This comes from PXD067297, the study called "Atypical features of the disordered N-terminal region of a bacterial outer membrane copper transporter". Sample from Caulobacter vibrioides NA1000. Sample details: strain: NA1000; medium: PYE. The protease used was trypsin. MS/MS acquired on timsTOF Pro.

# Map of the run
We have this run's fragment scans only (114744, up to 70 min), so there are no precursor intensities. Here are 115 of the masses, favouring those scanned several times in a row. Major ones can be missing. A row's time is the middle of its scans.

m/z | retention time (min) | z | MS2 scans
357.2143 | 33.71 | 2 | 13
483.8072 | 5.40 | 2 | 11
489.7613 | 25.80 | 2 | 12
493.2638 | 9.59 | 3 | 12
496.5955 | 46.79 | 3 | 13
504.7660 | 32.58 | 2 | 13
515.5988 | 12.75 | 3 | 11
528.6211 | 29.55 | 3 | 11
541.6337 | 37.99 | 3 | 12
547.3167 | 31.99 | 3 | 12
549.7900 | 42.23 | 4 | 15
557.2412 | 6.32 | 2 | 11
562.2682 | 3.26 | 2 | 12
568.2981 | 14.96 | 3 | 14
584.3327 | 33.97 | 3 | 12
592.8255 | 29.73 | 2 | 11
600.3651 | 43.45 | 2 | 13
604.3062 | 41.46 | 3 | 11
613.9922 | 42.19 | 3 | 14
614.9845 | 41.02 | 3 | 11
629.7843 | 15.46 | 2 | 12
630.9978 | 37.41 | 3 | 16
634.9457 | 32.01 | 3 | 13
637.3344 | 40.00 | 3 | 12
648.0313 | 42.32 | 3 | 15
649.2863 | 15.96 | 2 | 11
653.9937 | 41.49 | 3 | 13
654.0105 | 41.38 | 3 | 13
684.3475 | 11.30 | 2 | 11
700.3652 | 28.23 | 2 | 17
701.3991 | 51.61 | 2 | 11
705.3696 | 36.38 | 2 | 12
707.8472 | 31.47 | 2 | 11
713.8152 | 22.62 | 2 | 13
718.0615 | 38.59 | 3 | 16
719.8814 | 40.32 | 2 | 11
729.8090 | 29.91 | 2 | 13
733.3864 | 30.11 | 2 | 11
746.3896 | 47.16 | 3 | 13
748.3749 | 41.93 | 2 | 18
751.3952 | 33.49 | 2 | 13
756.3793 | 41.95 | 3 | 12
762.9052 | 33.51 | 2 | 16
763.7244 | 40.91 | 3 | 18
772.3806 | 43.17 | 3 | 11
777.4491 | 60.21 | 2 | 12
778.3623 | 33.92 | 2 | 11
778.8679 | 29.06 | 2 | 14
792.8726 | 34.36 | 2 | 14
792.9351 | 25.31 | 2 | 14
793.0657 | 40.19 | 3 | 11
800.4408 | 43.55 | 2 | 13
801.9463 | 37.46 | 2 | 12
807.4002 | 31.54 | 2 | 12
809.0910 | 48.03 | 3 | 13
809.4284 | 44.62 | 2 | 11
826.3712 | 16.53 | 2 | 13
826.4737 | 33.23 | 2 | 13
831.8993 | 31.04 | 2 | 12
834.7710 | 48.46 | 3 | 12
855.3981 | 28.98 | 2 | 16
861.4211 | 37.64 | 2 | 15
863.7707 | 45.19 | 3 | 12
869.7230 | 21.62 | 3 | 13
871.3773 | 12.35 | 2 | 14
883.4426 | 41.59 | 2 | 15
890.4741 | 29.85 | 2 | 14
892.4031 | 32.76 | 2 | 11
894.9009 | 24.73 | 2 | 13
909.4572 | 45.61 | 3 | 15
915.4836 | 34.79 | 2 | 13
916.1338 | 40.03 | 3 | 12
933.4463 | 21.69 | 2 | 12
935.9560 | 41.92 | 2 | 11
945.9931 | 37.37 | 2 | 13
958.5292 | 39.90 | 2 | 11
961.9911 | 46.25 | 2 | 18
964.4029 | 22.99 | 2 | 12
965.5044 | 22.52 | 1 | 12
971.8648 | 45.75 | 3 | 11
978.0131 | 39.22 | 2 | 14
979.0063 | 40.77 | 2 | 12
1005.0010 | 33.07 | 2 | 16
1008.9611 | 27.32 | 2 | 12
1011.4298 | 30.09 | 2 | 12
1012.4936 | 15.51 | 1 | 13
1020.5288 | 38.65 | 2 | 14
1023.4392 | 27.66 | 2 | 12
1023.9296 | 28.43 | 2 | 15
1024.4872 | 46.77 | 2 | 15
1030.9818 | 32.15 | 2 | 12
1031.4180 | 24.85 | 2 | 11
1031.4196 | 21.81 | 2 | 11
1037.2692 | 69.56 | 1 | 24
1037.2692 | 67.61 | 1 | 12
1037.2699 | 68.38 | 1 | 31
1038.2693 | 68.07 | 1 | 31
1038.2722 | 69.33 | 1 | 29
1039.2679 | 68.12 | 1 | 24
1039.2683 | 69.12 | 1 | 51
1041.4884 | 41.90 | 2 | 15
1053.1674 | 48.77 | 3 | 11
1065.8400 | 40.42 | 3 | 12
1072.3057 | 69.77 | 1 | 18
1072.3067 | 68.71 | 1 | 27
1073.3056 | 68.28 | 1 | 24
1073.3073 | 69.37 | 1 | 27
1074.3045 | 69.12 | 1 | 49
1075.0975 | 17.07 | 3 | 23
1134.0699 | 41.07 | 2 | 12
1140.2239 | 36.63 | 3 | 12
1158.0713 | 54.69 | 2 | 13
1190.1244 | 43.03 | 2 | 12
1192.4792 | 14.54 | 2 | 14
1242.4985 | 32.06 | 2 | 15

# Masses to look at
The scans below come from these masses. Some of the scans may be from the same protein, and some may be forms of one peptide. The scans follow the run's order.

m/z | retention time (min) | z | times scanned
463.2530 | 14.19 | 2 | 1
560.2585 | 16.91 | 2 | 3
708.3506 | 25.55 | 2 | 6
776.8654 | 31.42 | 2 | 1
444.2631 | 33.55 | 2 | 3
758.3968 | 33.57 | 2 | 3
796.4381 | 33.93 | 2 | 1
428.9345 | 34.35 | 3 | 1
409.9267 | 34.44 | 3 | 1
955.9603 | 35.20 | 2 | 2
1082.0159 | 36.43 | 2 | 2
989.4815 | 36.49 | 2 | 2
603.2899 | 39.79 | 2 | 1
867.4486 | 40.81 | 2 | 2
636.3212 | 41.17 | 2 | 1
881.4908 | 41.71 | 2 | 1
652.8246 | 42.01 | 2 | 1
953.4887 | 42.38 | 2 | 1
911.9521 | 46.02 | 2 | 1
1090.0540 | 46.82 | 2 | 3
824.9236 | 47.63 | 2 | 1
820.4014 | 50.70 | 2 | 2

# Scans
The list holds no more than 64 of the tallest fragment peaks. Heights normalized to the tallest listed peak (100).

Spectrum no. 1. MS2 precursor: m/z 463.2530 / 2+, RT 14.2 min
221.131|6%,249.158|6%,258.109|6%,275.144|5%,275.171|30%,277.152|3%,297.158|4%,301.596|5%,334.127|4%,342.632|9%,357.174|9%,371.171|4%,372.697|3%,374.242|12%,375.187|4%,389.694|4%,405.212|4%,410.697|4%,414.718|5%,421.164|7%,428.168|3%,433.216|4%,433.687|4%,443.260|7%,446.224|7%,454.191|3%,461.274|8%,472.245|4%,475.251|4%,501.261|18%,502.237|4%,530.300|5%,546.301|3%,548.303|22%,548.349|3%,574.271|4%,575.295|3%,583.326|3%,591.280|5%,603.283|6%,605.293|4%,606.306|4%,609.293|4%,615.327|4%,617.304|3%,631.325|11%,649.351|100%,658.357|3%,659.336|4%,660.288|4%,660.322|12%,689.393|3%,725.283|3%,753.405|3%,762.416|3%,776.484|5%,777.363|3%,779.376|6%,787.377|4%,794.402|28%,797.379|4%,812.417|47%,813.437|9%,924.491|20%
Possible identities: {"IYTSSVAGK": "confident"}
Source protein: TonB-dependent outer membrane receptor ChvT (chvT, A0A0H3CCA6)
Peak assignments:
ion	m/z
y3+	275.171
y4+	374.242
y5+	461.274
y6+	548.303
y7+	649.351
y8+	812.417
b2+	277.152
y5-H2O+	443.260
y6-H2O+	530.300
y8-H2O+	794.402
a2+	249.158
internal TSSV	375.187

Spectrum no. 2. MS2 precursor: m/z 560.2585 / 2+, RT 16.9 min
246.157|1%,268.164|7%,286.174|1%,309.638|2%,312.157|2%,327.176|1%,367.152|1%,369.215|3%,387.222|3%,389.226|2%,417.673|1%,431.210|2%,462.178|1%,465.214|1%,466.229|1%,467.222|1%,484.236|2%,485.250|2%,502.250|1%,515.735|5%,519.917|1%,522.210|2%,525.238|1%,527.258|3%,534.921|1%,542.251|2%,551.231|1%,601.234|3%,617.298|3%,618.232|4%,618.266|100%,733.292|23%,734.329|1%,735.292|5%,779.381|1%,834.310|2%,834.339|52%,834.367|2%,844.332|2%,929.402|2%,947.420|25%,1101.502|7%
Possible identities: {"ATITDPC(+57.02)DAR": "confident"}
Source protein: TonB-dependent outer membrane receptor ChvT (chvT, A0A0H3CCA6)
Peak assignments:
ion	m/z
y2+	246.157
y5+	618.266
y5++	309.638
y6+	733.292
y6++	367.152
y7+	834.339
y7++	417.673
y8+	947.420
b3+	286.174
b4+	387.222
b5+	502.250
y5-NH3+	601.234
y8-H2O+	929.402
y8-H2O++	465.214
y9-H2O++	515.735
b3-H2O+	268.164
b4-H2O+	369.215
b5-H2O+	484.236
internal TITD	431.210

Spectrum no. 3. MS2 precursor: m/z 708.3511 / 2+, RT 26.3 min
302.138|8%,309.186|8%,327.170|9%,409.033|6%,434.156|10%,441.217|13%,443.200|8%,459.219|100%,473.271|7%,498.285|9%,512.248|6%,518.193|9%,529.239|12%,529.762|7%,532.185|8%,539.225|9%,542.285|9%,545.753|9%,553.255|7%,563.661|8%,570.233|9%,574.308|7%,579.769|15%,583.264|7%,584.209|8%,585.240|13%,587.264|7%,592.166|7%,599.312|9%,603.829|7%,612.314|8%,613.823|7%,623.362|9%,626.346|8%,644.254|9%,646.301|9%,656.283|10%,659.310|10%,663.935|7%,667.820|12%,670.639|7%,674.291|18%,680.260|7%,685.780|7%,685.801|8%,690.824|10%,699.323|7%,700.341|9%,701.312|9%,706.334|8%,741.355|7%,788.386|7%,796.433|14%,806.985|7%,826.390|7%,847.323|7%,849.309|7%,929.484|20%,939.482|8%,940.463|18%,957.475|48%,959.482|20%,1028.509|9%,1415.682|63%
Possible identities: {"EKNC(+57.02)AALGIPAGTN": "possible"}
Source protein: TonB-dependent outer membrane receptor ChvT (chvT, A0A0H3CCA6), if the peptide is right
Peak assignments:
ion	m/z
y5+	459.219
b6+	674.291
b9+	957.475
y5-H2O+	441.217
y9-NH3+	796.433
b5-H2O+	585.240
b6-H2O+	656.283
b8-H2O+	826.390
b9-H2O+	939.482
b9-NH3+	940.463
a6+	646.301
a9+	929.484

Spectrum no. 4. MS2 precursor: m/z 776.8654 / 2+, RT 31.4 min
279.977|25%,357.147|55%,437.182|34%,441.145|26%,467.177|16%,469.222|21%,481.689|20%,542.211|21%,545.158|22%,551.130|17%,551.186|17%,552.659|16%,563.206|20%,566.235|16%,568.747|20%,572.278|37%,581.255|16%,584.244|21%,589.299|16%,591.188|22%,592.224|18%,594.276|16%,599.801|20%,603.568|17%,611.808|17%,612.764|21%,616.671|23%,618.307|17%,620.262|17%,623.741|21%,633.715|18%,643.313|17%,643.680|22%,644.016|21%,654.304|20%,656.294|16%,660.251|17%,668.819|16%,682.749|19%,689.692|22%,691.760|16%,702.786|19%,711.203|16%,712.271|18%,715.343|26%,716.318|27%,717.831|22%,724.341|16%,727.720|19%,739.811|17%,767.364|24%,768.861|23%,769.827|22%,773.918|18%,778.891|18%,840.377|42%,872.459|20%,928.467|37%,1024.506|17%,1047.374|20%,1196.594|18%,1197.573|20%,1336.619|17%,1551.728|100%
Possible identities: {"NAGNPFLKPEESYS": "possible"}
Source protein: TonB-dependent outer membrane receptor ChvT (chvT, A0A0H3CCA6), if the peptide is right
Peak assignments:
ion	m/z
y10+	1196.594
b4+	357.147
b11+	1197.573
b13++	724.341
y4-H2O+	467.177
b5-NH3+	437.182
b6-NH3+	584.244
b13-H2O++	715.343

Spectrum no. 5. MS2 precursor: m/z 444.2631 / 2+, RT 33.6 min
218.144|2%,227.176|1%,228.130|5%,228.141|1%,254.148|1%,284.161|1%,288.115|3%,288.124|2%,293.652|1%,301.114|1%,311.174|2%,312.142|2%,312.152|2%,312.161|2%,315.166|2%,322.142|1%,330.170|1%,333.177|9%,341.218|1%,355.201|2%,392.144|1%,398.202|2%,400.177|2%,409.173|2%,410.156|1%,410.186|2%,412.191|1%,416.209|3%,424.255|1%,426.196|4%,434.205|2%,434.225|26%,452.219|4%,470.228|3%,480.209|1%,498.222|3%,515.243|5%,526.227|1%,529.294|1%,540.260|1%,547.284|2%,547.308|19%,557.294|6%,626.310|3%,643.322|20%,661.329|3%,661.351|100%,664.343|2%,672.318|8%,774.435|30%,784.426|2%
Possible identities: {"LINLTDAK": "confident"}
Source protein: TonB-dependent outer membrane receptor ChvT (chvT, A0A0H3CCA6)
Peak assignments:
ion	m/z
y3+	333.177
y4+	434.225
y5+	547.308
y6+	661.351
y7+	774.435
b2+	227.176
b3+	341.218
y3-H2O+	315.166
y5-H2O+	529.294

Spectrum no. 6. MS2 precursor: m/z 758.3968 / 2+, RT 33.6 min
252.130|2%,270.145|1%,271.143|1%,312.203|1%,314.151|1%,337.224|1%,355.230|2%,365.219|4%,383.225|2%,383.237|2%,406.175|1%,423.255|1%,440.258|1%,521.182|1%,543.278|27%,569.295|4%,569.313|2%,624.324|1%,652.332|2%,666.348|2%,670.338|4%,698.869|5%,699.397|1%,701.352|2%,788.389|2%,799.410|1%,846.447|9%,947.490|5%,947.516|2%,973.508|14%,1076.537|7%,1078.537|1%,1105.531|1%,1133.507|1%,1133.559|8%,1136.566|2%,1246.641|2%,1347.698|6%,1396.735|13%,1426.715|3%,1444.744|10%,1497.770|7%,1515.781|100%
Possible identities: {"APTLGETFRPPTQT": "confident"}
Source protein: TonB-dependent outer membrane receptor ChvT (chvT, A0A0H3CCA6)
Peak assignments:
ion	m/z
y5+	543.278
y7+	846.447
y8+	947.490
y9+	1076.537
y10+	1133.559
y11+	1246.641
y12+	1347.698
y13+	1444.744
b3+	270.145
b4+	383.225
b5+	440.258
b6+	569.295
b7+	670.338
b9+	973.508
b13+	1396.735
b13++	698.869
y13-H2O+	1426.715
b3-H2O+	252.130
b4-H2O+	365.219
b7-H2O+	652.332
b8-H2O+	799.410
prec+	1515.781

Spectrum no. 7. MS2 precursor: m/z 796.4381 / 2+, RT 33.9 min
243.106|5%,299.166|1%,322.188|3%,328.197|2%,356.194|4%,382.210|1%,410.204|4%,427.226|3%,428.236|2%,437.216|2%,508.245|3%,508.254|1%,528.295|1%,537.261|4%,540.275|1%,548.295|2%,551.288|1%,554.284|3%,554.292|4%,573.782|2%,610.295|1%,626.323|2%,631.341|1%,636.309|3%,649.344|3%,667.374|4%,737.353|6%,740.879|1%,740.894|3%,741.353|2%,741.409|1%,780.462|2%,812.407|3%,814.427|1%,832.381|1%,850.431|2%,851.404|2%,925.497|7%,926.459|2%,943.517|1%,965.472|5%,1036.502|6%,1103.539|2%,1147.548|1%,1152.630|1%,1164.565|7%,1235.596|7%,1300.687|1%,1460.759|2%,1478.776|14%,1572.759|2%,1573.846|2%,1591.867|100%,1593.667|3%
Against scan 1, this peptide measures about 666.37 Da heavier. Shared peaks include scan 1's y6+, y7+ and y8+. Moved by the same mass: that scan's b2+ to 943.517 (b9+ here).
Possible identities: {"IPAGTNIIYTSSVAGK": "probable"}
Source protein: TonB-dependent outer membrane receptor ChvT (chvT, A0A0H3CCA6)
Peak assignments:
ion	m/z
y6+	548.295
y7+	649.344
y8+	812.407
y9+	925.497
y11+	1152.630
y15+	1478.776
b6+	554.292
b7+	667.374
b8+	780.462
b9+	943.517
y7-H2O+	631.341
y15-H2O+	1460.759
b6-NH3+	537.261
b13-NH3+	1300.687
prec+	1591.867

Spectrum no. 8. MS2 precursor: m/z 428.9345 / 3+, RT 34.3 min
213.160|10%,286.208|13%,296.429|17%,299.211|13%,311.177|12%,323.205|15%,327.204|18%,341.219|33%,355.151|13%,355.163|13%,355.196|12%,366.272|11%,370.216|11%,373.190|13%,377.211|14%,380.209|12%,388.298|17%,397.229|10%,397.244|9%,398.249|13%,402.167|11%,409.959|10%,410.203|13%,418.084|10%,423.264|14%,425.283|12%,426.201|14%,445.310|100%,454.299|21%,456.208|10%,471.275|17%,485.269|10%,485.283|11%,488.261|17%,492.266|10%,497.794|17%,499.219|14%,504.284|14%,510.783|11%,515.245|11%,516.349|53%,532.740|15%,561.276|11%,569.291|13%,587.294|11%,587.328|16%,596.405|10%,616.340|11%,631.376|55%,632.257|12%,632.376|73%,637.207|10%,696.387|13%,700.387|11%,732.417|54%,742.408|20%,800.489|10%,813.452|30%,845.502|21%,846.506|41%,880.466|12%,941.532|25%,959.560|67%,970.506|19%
Possible identities: {"VLINLTDAK(+57.02)IK": "possible", "VLINLTDAKIK(+57.02)": "unlikely"}
The peaks do not settle the modification site.
Source protein: TonB-dependent outer membrane receptor ChvT (chvT, A0A0H3CCA6), if the peptide is right
Peak assignments under the best match:
ion	m/z
y3+	445.310
y4+	516.349
y5+	631.376
y6+	732.417
y7+	845.502
y7++	423.264
y8+	959.560
b2+	213.160
y8-H2O+	941.532
y8-H2O++	471.275
internal LIN	341.219
internal LINL	454.299
internal DAK(+57.02)I	485.269

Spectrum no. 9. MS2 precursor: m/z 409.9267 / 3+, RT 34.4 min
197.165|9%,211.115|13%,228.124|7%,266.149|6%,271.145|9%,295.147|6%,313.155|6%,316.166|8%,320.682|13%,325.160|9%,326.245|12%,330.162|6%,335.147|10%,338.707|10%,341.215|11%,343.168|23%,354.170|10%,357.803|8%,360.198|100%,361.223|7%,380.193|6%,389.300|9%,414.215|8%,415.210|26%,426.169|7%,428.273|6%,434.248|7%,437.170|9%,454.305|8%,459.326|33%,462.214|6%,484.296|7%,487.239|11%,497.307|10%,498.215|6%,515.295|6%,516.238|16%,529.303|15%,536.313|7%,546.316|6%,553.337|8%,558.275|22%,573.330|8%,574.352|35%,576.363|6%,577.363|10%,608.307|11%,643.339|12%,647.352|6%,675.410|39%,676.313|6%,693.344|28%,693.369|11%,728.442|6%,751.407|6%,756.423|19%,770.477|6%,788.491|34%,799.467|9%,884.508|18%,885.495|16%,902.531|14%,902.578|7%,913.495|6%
Possible identities: {"VLINLTDAKIK": "confident"}
Source protein: TonB-dependent outer membrane receptor ChvT (chvT, A0A0H3CCA6)
Peak assignments:
ion	m/z
y4+	459.326
y5+	574.352
y6+	675.410
y7+	788.491
y8+	902.531
b3+	326.245
y7-H2O+	770.477
y8-H2O+	884.508
y8-NH3+	885.495
internal LINL	454.305

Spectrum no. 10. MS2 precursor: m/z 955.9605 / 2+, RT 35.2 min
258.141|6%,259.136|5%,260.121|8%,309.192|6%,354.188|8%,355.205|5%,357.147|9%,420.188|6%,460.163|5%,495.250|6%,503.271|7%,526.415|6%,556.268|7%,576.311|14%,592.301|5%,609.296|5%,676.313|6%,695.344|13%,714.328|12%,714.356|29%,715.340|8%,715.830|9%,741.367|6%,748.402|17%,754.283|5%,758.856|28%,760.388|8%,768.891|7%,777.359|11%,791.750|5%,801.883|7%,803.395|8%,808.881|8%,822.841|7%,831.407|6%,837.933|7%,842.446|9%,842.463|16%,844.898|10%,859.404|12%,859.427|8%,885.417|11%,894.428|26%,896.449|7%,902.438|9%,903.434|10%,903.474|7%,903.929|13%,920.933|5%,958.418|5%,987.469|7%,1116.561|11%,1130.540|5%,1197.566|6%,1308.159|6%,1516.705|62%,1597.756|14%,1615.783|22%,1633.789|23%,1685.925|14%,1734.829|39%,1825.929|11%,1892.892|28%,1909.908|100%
Possible identities: {"NAGNPFLKPEESYSVTAS": "likely"}
Source protein: TonB-dependent outer membrane receptor ChvT (chvT, A0A0H3CCA6), if the peptide is right
Peak assignments:
ion	m/z
y7+	714.328
b4+	357.147
b7+	714.356
b8+	842.446
b11+	1197.566
b15+	1633.789
b16+	1734.829
b17++	903.434
y3-H2O+	260.121
y14-H2O++	768.891
b13-H2O++	715.340
b13-NH3++	715.830
b14-H2O+	1516.705
b14-H2O++	758.856
b15-H2O+	1615.783
b15-NH3++	808.881
b16-NH3++	859.404
b17-H2O++	894.428
b17++ M+1	903.929

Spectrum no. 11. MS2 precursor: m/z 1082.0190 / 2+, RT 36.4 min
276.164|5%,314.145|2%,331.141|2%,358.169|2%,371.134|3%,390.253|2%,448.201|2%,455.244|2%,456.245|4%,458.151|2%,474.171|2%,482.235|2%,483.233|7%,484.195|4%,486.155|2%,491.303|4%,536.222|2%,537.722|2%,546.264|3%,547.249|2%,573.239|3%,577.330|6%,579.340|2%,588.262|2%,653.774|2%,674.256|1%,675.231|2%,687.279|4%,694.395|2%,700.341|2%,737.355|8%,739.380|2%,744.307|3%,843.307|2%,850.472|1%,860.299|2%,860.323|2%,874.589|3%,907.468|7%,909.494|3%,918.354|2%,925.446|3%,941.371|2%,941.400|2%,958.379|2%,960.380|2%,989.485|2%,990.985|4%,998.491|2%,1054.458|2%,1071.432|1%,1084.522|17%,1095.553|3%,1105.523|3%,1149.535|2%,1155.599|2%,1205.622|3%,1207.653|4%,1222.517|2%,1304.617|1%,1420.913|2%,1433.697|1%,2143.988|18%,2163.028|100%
Possible identities: {"ANQC(+57.02)VNGDVLNAGIC(+57.02)STITR": "confident"}
Source protein: TonB-dependent outer membrane receptor ChvT (chvT, A0A0H3CCA6)
Peak assignments:
ion	m/z
y2+	276.164
y5+	577.330
y6+	737.355
y8+	907.468
y11+	1205.622
y17++	925.446
y18++	989.485
b3+	314.145
b4+	474.171
b5+	573.239
b6+	687.279
b7+	744.307
b9-NH3+	941.371
b10-NH3+	1054.458
prec+	2163.028

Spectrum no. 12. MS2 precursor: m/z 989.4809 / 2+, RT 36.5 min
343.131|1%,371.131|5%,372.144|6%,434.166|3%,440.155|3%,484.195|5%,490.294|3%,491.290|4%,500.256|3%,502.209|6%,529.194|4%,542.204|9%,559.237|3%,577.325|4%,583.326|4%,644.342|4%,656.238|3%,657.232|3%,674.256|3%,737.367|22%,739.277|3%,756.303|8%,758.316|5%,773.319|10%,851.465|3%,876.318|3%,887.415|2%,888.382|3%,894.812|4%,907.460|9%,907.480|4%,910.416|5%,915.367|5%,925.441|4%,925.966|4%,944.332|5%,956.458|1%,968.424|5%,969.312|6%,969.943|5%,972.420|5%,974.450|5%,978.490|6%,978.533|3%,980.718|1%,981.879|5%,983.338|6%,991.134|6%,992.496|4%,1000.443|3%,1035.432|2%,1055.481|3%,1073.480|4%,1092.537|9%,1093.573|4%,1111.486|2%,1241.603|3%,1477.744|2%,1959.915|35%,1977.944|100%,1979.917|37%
Compared with scan 11, this peptide measures about 185.08 Da lighter. The peaks in common include scan 11's y5+, y8+ and y17++. Moved by the same mass: scan 11's b6+ to 502.209 (b4+ here).
Possible identities: {"QC(+57.02)VNGDVLNAGIC(+57.02)STITR": "confident"}
Source protein: TonB-dependent outer membrane receptor ChvT (chvT, A0A0H3CCA6)
Peak assignments:
ion	m/z
y4+	490.294
y5+	577.325
y8+	907.460
y9+	978.490
y10+	1092.537
y17++	925.441
b4+	502.209
b6+	674.256
b7+	773.319
b9+	1000.443
y12-NH3++	644.342
b3-NH3+	371.131
b4-H2O+	484.195
b5-NH3+	542.204
b6-H2O+	656.238
b6-NH3+	657.232
b11-NH3+	1111.486
prec+	1977.944

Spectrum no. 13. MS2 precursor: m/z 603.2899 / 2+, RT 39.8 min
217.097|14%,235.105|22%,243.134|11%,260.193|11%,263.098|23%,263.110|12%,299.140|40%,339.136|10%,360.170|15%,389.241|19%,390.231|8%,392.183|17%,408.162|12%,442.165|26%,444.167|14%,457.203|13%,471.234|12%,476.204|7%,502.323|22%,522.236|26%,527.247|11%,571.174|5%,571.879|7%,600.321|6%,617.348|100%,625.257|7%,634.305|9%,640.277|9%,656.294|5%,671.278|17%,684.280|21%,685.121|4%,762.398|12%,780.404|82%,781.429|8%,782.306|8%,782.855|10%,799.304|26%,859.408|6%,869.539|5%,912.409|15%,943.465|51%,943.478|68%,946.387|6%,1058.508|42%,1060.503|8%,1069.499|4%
Possible identities: {"FDYYDIEIK": "confident"}
Source protein: TonB-dependent outer membrane receptor ChvT (chvT, A0A0H3CCA6)
Peak assignments:
ion	m/z
y2+	260.193
y3+	389.241
y4+	502.323
y5+	617.348
y6+	780.404
y7+	943.478
y8+	1058.508
b2+	263.098
b7+	946.387
y5-NH3+	600.321
y6-H2O+	762.398
b3-H2O+	408.162
a2+	235.105
internal IE	243.134
internal YDI	392.183

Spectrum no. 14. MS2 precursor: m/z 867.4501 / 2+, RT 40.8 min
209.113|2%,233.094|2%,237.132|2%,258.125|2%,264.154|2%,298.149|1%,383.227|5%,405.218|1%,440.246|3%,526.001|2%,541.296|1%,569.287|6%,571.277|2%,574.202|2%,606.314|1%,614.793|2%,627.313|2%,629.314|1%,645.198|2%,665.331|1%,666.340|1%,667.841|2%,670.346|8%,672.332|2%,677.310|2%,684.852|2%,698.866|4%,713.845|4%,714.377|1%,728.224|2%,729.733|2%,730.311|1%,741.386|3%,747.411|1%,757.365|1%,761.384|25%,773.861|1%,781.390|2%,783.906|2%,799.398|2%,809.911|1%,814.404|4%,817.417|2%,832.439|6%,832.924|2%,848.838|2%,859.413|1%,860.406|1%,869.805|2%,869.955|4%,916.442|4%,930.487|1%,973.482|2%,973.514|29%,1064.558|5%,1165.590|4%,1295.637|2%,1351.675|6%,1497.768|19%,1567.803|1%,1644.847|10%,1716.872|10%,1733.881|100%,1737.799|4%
Against scan 6, the neutral mass is about 218.11 Da heavier. Shared peaks include that scan's b4+, b5+, b6+, b7+, b9+ and b13++. Moved by the same mass: that scan's y5+ to 761.384 (y7+ here), y7+ to 1064.558 (y9+ here), y8+ to 1165.590 (y10+ here), y10+ to 1351.675 (y12+ here).
Possible identities: {"APTLGETFRPPTQTFA": "confident"}
Source protein: TonB-dependent outer membrane receptor ChvT (chvT, A0A0H3CCA6)
Peak assignments:
ion	m/z
y7+	761.384
y9+	1064.558
y10+	1165.590
y12+	1351.675
b4+	383.227
b5+	440.246
b6+	569.287
b7+	670.346
b8+	817.417
b9+	973.514
b13++	698.866
b14+	1497.768
b15+	1644.847
b8-H2O+	799.398
b15-NH3++	814.404
a6+	541.296
prec+	1733.881
internal PPTQTF	672.332

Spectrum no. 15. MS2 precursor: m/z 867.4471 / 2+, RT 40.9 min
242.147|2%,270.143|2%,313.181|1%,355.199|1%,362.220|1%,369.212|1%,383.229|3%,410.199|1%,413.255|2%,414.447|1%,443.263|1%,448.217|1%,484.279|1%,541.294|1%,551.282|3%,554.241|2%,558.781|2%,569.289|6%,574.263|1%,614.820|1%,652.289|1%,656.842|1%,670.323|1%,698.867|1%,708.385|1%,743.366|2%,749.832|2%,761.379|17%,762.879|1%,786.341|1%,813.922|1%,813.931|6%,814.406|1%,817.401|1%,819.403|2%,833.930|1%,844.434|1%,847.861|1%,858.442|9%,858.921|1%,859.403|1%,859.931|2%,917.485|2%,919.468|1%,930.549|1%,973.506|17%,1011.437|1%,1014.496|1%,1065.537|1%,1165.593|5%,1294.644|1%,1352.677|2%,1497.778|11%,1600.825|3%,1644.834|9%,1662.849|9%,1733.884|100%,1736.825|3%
The same precursor as scan 14 and at about the same time. The peaks in common include that scan's b6+, b8+, b9+, b13++, b14+, b15+, y7+ and y10+.
Possible identities: {"APTLGETFRPPTQTFA": "confident"}
Source protein: TonB-dependent outer membrane receptor ChvT (chvT, A0A0H3CCA6)
Peak assignments:
ion	m/z
y7+	761.379
y8+	917.485
y10+	1165.593
y11+	1294.644
y15+	1662.849
b3+	270.143
b4+	383.229
b6+	569.289
b8+	817.401
b9+	973.506
b13++	698.867
b14+	1497.778
b15+	1644.834
y4-H2O+	448.217
y7-H2O+	743.366
b6-H2O+	551.282
b15-H2O++	813.922
b15-NH3++	814.406
a3+	242.147
a6+	541.294
prec-H2O++	858.442
prec-NH3++	858.921
prec+	1733.884
internal PTLG	369.212

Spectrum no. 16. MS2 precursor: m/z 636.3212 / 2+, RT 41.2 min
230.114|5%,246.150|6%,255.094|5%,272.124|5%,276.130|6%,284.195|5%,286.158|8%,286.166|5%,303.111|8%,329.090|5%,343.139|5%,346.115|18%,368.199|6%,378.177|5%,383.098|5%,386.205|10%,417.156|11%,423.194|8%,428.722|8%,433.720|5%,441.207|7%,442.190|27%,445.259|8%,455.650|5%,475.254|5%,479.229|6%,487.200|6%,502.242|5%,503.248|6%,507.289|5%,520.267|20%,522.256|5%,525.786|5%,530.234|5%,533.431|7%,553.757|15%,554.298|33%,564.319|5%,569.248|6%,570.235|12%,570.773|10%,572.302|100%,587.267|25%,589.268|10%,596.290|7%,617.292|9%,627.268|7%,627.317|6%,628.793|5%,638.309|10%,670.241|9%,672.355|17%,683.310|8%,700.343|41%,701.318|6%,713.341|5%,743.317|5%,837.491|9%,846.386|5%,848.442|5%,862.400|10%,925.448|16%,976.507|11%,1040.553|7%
Possible identities: {"NC(+57.02)AALGIPAGTNI": "confident"}
Source protein: TonB-dependent outer membrane receptor ChvT (chvT, A0A0H3CCA6)
Peak assignments:
ion	m/z
y5+	475.254
y6+	572.302
b3+	346.115
b4+	417.156
b5+	530.234
b6+	587.267
b7+	700.343
b10+	925.448
y4-H2O+	386.205
y6-H2O+	554.298
y9-H2O+	837.491
b3-NH3+	329.090
b6-H2O+	569.248
b6-NH3+	570.235
b7-NH3+	683.310
a5+	502.242
prec-H2O++	627.317
internal AGT	230.114
internal LGI	284.195
internal C(+57.02)AA	303.111
internal PAGTN	441.207

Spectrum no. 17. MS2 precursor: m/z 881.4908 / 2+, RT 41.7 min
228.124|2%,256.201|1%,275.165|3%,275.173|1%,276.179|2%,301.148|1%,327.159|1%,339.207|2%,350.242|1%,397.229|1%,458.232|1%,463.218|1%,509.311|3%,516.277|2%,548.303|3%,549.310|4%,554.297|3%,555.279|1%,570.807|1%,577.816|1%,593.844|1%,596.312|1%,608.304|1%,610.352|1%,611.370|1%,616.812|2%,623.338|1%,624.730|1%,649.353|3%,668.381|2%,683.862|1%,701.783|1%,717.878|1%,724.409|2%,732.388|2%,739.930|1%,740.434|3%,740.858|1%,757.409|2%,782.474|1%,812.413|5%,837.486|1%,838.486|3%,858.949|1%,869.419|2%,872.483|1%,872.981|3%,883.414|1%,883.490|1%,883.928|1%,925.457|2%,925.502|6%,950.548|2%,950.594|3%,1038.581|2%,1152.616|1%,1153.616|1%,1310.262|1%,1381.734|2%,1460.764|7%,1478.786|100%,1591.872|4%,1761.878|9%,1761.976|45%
Compared with scan 7, the neutral mass is about 170.11 Da heavier. The peaks in common include scan 7's y6+, y7+, y8+, y9+, y11+ and y15+. Shifted by that mass: that scan's b6+ to 724.409 (b8+ here), b7+ to 837.486 (b9+ here).
Possible identities: {"LGIPAGTNIIYTSSVAGK": "confident"}
Source protein: TonB-dependent outer membrane receptor ChvT (chvT, A0A0H3CCA6)
Peak assignments:
ion	m/z
y3+	275.173
y6+	548.303
y7+	649.353
y8+	812.413
y9+	925.502
y10+	1038.581
y11+	1152.616
y14+	1381.734
y15+	1478.786
y16+	1591.872
b6+	509.311
b7+	610.352
b8+	724.409
b9+	837.486
y15-H2O+	1460.764
a3+	256.201
prec-H2O++	872.483
prec-NH3++	872.981
prec+	1761.976
internal PAGTNI	554.297
y11+ M+1	1153.616

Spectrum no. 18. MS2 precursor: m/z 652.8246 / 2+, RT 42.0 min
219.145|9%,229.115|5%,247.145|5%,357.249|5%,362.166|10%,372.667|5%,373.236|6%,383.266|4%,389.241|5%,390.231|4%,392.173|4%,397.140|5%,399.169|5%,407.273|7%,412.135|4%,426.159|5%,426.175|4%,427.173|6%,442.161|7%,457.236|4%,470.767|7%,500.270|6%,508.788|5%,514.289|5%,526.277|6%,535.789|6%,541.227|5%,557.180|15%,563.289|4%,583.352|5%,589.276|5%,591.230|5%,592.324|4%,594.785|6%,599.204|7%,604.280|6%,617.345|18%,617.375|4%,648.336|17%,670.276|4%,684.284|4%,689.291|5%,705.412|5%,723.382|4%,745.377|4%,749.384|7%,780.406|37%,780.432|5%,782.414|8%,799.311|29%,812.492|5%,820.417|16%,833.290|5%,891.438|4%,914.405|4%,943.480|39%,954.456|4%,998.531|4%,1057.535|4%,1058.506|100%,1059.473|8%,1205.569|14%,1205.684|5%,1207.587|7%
Relative to scan 13, this peptide measures about 99.07 Da heavier. Shared peaks include that scan's y3+, y5+, y6+, y7+ and y8+. Moved by the same mass: that scan's b2+ to 362.166 (b3+ here).
Possible identities: {"VFDYYDIEIK": "confident"}
Source protein: TonB-dependent outer membrane receptor ChvT (chvT, A0A0H3CCA6)
Peak assignments:
ion	m/z
y3+	389.241
y5+	617.345
y6+	780.406
y7+	943.480
y8+	1058.506
y9+	1205.569
b2+	247.145
b3+	362.166
y9-NH3++	594.785
b5-H2O+	670.276
a2+	219.145
internal DYY	442.161

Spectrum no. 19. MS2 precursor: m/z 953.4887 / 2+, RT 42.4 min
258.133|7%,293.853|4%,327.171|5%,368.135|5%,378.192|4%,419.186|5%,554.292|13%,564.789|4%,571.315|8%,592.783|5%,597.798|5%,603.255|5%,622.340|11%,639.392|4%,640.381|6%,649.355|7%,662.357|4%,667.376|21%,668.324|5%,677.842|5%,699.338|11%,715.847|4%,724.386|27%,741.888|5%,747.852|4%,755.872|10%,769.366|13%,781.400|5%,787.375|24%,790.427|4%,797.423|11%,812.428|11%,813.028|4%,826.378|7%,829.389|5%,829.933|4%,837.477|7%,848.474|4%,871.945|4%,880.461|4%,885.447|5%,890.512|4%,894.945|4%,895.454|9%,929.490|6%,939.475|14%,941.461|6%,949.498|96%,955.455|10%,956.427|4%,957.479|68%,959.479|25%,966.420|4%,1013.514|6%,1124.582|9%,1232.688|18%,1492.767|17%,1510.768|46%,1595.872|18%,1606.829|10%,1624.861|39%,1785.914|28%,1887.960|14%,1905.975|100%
Possible identities: {"EKNC(+57.02)AALGIPAGTNIIYT": "confident"}
Source protein: TonB-dependent outer membrane receptor ChvT (chvT, A0A0H3CCA6)
Peak assignments:
ion	m/z
y6+	724.386
y7+	781.400
y9+	949.498
y12+	1232.688
b5+	603.255
b7+	787.375
b9+	957.479
b14++	699.338
b15+	1510.768
b16++	812.428
y17-NH3++	880.461
b7-H2O+	769.366
b8-H2O+	826.378
b9-H2O+	939.475
b15-H2O+	1492.767
b16-NH3+	1606.829
b17-NH3++	885.447
a9+	929.490
prec+	1905.975
internal PAGTNI	554.292

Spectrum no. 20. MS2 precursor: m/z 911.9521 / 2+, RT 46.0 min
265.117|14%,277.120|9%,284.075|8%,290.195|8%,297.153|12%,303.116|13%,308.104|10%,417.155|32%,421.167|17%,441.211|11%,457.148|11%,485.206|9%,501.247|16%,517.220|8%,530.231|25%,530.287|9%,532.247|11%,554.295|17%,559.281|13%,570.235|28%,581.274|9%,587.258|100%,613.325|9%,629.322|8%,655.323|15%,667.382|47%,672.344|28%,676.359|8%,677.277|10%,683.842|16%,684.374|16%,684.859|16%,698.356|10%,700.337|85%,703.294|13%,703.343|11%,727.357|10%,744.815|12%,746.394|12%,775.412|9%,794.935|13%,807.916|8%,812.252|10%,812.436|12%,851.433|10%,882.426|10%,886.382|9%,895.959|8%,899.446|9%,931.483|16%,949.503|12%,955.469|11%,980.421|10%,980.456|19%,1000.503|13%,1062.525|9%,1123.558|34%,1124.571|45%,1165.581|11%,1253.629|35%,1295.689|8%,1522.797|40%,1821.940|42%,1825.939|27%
Relative to scan 16, the neutral mass is about 551.26 Da heavier. Recurring here: that scan's b4+, b5+, b6+ and b7+. Shifted by that mass: that scan's y6+ to 1123.558 (y11+ here).
Possible identities: {"NC(+57.02)AALGIPAGTNIIYTSS": "probable"}
Source protein: TonB-dependent outer membrane receptor ChvT (chvT, A0A0H3CCA6)
Peak assignments:
ion	m/z
y9+	955.469
y11+	1123.558
b4+	417.155
b5+	530.231
b6+	587.258
b7+	700.337
b13+	1253.629
b6-NH3+	570.235
a7+	672.344
internal PAGTNI	554.295

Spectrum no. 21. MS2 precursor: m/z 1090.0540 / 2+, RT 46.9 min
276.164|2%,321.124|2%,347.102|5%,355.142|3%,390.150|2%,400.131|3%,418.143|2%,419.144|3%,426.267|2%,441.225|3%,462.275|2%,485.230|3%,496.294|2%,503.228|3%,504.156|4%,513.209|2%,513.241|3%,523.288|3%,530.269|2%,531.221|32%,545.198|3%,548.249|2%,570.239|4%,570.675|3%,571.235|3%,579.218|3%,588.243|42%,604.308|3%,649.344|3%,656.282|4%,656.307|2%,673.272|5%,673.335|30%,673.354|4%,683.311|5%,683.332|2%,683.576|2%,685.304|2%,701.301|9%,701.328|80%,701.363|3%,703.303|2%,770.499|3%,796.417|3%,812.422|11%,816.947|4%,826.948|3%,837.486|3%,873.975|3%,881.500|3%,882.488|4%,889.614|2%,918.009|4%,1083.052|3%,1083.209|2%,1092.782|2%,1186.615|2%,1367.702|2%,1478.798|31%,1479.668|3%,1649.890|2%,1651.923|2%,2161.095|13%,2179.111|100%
Against scan 17, the neutral mass is about 417.13 Da heavier. Shared peaks include that scan's y7+, y8+ and y15+.
Possible identities: {"N(+0.98)C(+57.02)AALGIPAGTNIIYTSSVAGK": "probable"}
Source protein: TonB-dependent outer membrane receptor ChvT (chvT, A0A0H3CCA6)
Peak assignments:
ion	m/z
y7+	649.344
y8+	812.422
y15+	1478.798
y18++	881.500
b3+	347.102
b4+	418.143
b5+	531.221
b6+	588.243
b7+	701.328
b14+	1367.702
b4-H2O+	400.131
b5-H2O+	513.209
b6-H2O+	570.239
b7-H2O+	683.311
a5+	503.228
a7+	673.335
prec+	2179.111

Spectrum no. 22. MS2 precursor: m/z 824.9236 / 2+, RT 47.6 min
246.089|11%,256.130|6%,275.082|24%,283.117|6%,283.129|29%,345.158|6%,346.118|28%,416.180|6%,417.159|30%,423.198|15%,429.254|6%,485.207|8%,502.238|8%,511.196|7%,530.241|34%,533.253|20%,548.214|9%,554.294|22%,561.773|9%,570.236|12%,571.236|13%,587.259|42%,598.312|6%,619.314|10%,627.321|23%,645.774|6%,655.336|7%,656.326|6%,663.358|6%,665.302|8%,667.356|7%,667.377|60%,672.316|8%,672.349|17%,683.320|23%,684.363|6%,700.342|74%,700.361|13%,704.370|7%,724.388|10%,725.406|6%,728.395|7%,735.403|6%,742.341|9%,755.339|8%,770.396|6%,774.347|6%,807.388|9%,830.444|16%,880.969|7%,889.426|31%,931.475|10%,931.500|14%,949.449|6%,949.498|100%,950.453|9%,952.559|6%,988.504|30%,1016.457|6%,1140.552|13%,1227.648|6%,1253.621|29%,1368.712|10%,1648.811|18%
Compared with scan 20, this peptide measures about 174.06 Da lighter. The peaks in common include that scan's b4+, b5+, b6+, b7+ and b13+. Shifted by that mass: that scan's y11+ to 949.498 (y9+ here).
Possible identities: {"NC(+57.02)AALGIPAGTNIIYT": "confident"}
Source protein: TonB-dependent outer membrane receptor ChvT (chvT, A0A0H3CCA6)
Peak assignments:
ion	m/z
y2+	283.129
y6+	724.388
y9+	949.498
b2+	275.082
b3+	346.118
b4+	417.159
b5+	530.241
b6+	587.259
b7+	700.342
b12+	1140.552
b13+	1253.621
y9-H2O+	931.500
b6-NH3+	570.236
b7-NH3+	683.320
a7+	672.349
internal PAGTNI	554.294

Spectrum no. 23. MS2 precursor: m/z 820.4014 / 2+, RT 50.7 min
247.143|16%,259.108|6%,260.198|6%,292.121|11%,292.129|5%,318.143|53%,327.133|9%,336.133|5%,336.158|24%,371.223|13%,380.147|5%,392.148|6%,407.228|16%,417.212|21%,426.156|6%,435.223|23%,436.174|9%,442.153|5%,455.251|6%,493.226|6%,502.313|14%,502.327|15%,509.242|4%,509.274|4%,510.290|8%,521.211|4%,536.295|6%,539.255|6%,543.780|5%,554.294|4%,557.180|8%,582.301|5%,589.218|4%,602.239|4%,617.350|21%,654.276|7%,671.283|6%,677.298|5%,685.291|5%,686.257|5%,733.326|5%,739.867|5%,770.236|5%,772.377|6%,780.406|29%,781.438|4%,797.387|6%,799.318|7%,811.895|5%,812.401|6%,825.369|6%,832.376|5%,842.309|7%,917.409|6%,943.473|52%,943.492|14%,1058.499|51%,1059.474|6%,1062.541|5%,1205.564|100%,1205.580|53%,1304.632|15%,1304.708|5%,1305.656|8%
Relative to scan 18, this peptide measures about 335.15 Da heavier. Shared peaks include that scan's y5+, y6+, y7+, y8+ and y9+. Moved by the same mass: scan 18's b2+ to 582.301 (b5+ here).
Possible identities: {"STFVFDYYDIEIK": "confident"}
Source protein: TonB-dependent outer membrane receptor ChvT (chvT, A0A0H3CCA6)
Peak assignments:
ion	m/z
y2+	260.198
y4+	502.327
y5+	617.350
y6+	780.406
y7+	943.473
y8+	1058.499
y9+	1205.580
y10+	1304.632
b3+	336.158
b4+	435.223
b5+	582.301
y3-H2O+	371.223
b3-H2O+	318.143
b4-H2O+	417.212
a4+	407.228
a5+	554.294
prec-NH3++	811.895
internal FV	247.143
internal YY	327.133
internal FVFD	509.242
prec-NH3++ M+1	812.401

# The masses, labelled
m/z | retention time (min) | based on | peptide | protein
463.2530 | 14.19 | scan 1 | IYTSSVAGK | chvT
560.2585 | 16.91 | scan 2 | ATITDPC(+57.02)DAR | chvT
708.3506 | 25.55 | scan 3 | EKNC(+57.02)AALGIPAGTN (uncertain) | chvT, if the peptide is right
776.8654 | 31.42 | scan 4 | NAGNPFLKPEESYS (only a guess) | chvT, if the peptide is right
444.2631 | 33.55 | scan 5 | LINLTDAK | chvT
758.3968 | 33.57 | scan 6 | APTLGETFRPPTQT | chvT
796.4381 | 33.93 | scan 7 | IPAGTNIIYTSSVAGK | chvT
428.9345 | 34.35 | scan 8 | VLINLTDAK(+57.02)IK (uncertain) | chvT, if the peptide is right
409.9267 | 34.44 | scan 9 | VLINLTDAKIK | chvT
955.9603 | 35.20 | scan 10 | NAGNPFLKPEESYSVTAS (uncertain) | chvT, if the peptide is right
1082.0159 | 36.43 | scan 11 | ANQC(+57.02)VNGDVLNAGIC(+57.02)STITR | chvT
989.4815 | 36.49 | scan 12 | QC(+57.02)VNGDVLNAGIC(+57.02)STITR | chvT
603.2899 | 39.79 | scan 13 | FDYYDIEIK | chvT
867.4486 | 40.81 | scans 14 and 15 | APTLGETFRPPTQTFA | chvT
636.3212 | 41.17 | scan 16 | NC(+57.02)AALGIPAGTNI | chvT
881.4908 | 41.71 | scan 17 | LGIPAGTNIIYTSSVAGK | chvT
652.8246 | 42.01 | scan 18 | VFDYYDIEIK | chvT
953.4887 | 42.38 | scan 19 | EKNC(+57.02)AALGIPAGTNIIYT | chvT
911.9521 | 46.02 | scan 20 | NC(+57.02)AALGIPAGTNIIYTSS | chvT
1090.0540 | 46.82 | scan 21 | N(+0.98)C(+57.02)AALGIPAGTNIIYTSSVAGK | chvT
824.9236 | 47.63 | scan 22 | NC(+57.02)AALGIPAGTNIIYT | chvT
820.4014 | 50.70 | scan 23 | STFVFDYYDIEIK | chvT

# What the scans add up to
- Scans 1, 2, 5, 6, 7, 9, 11, 12, 13, 14, 15, 16, 17, 18, 19, 20, 21, 22 and 23: 18 peptides of TonB-dependent outer membrane receptor ChvT (chvT, A0A0H3CCA6). These scans cover residues 757-792, 796-819, 848-860 and 872-891 of its 1093 residues. Scans 3, 4, 8 and 10 may belong here too.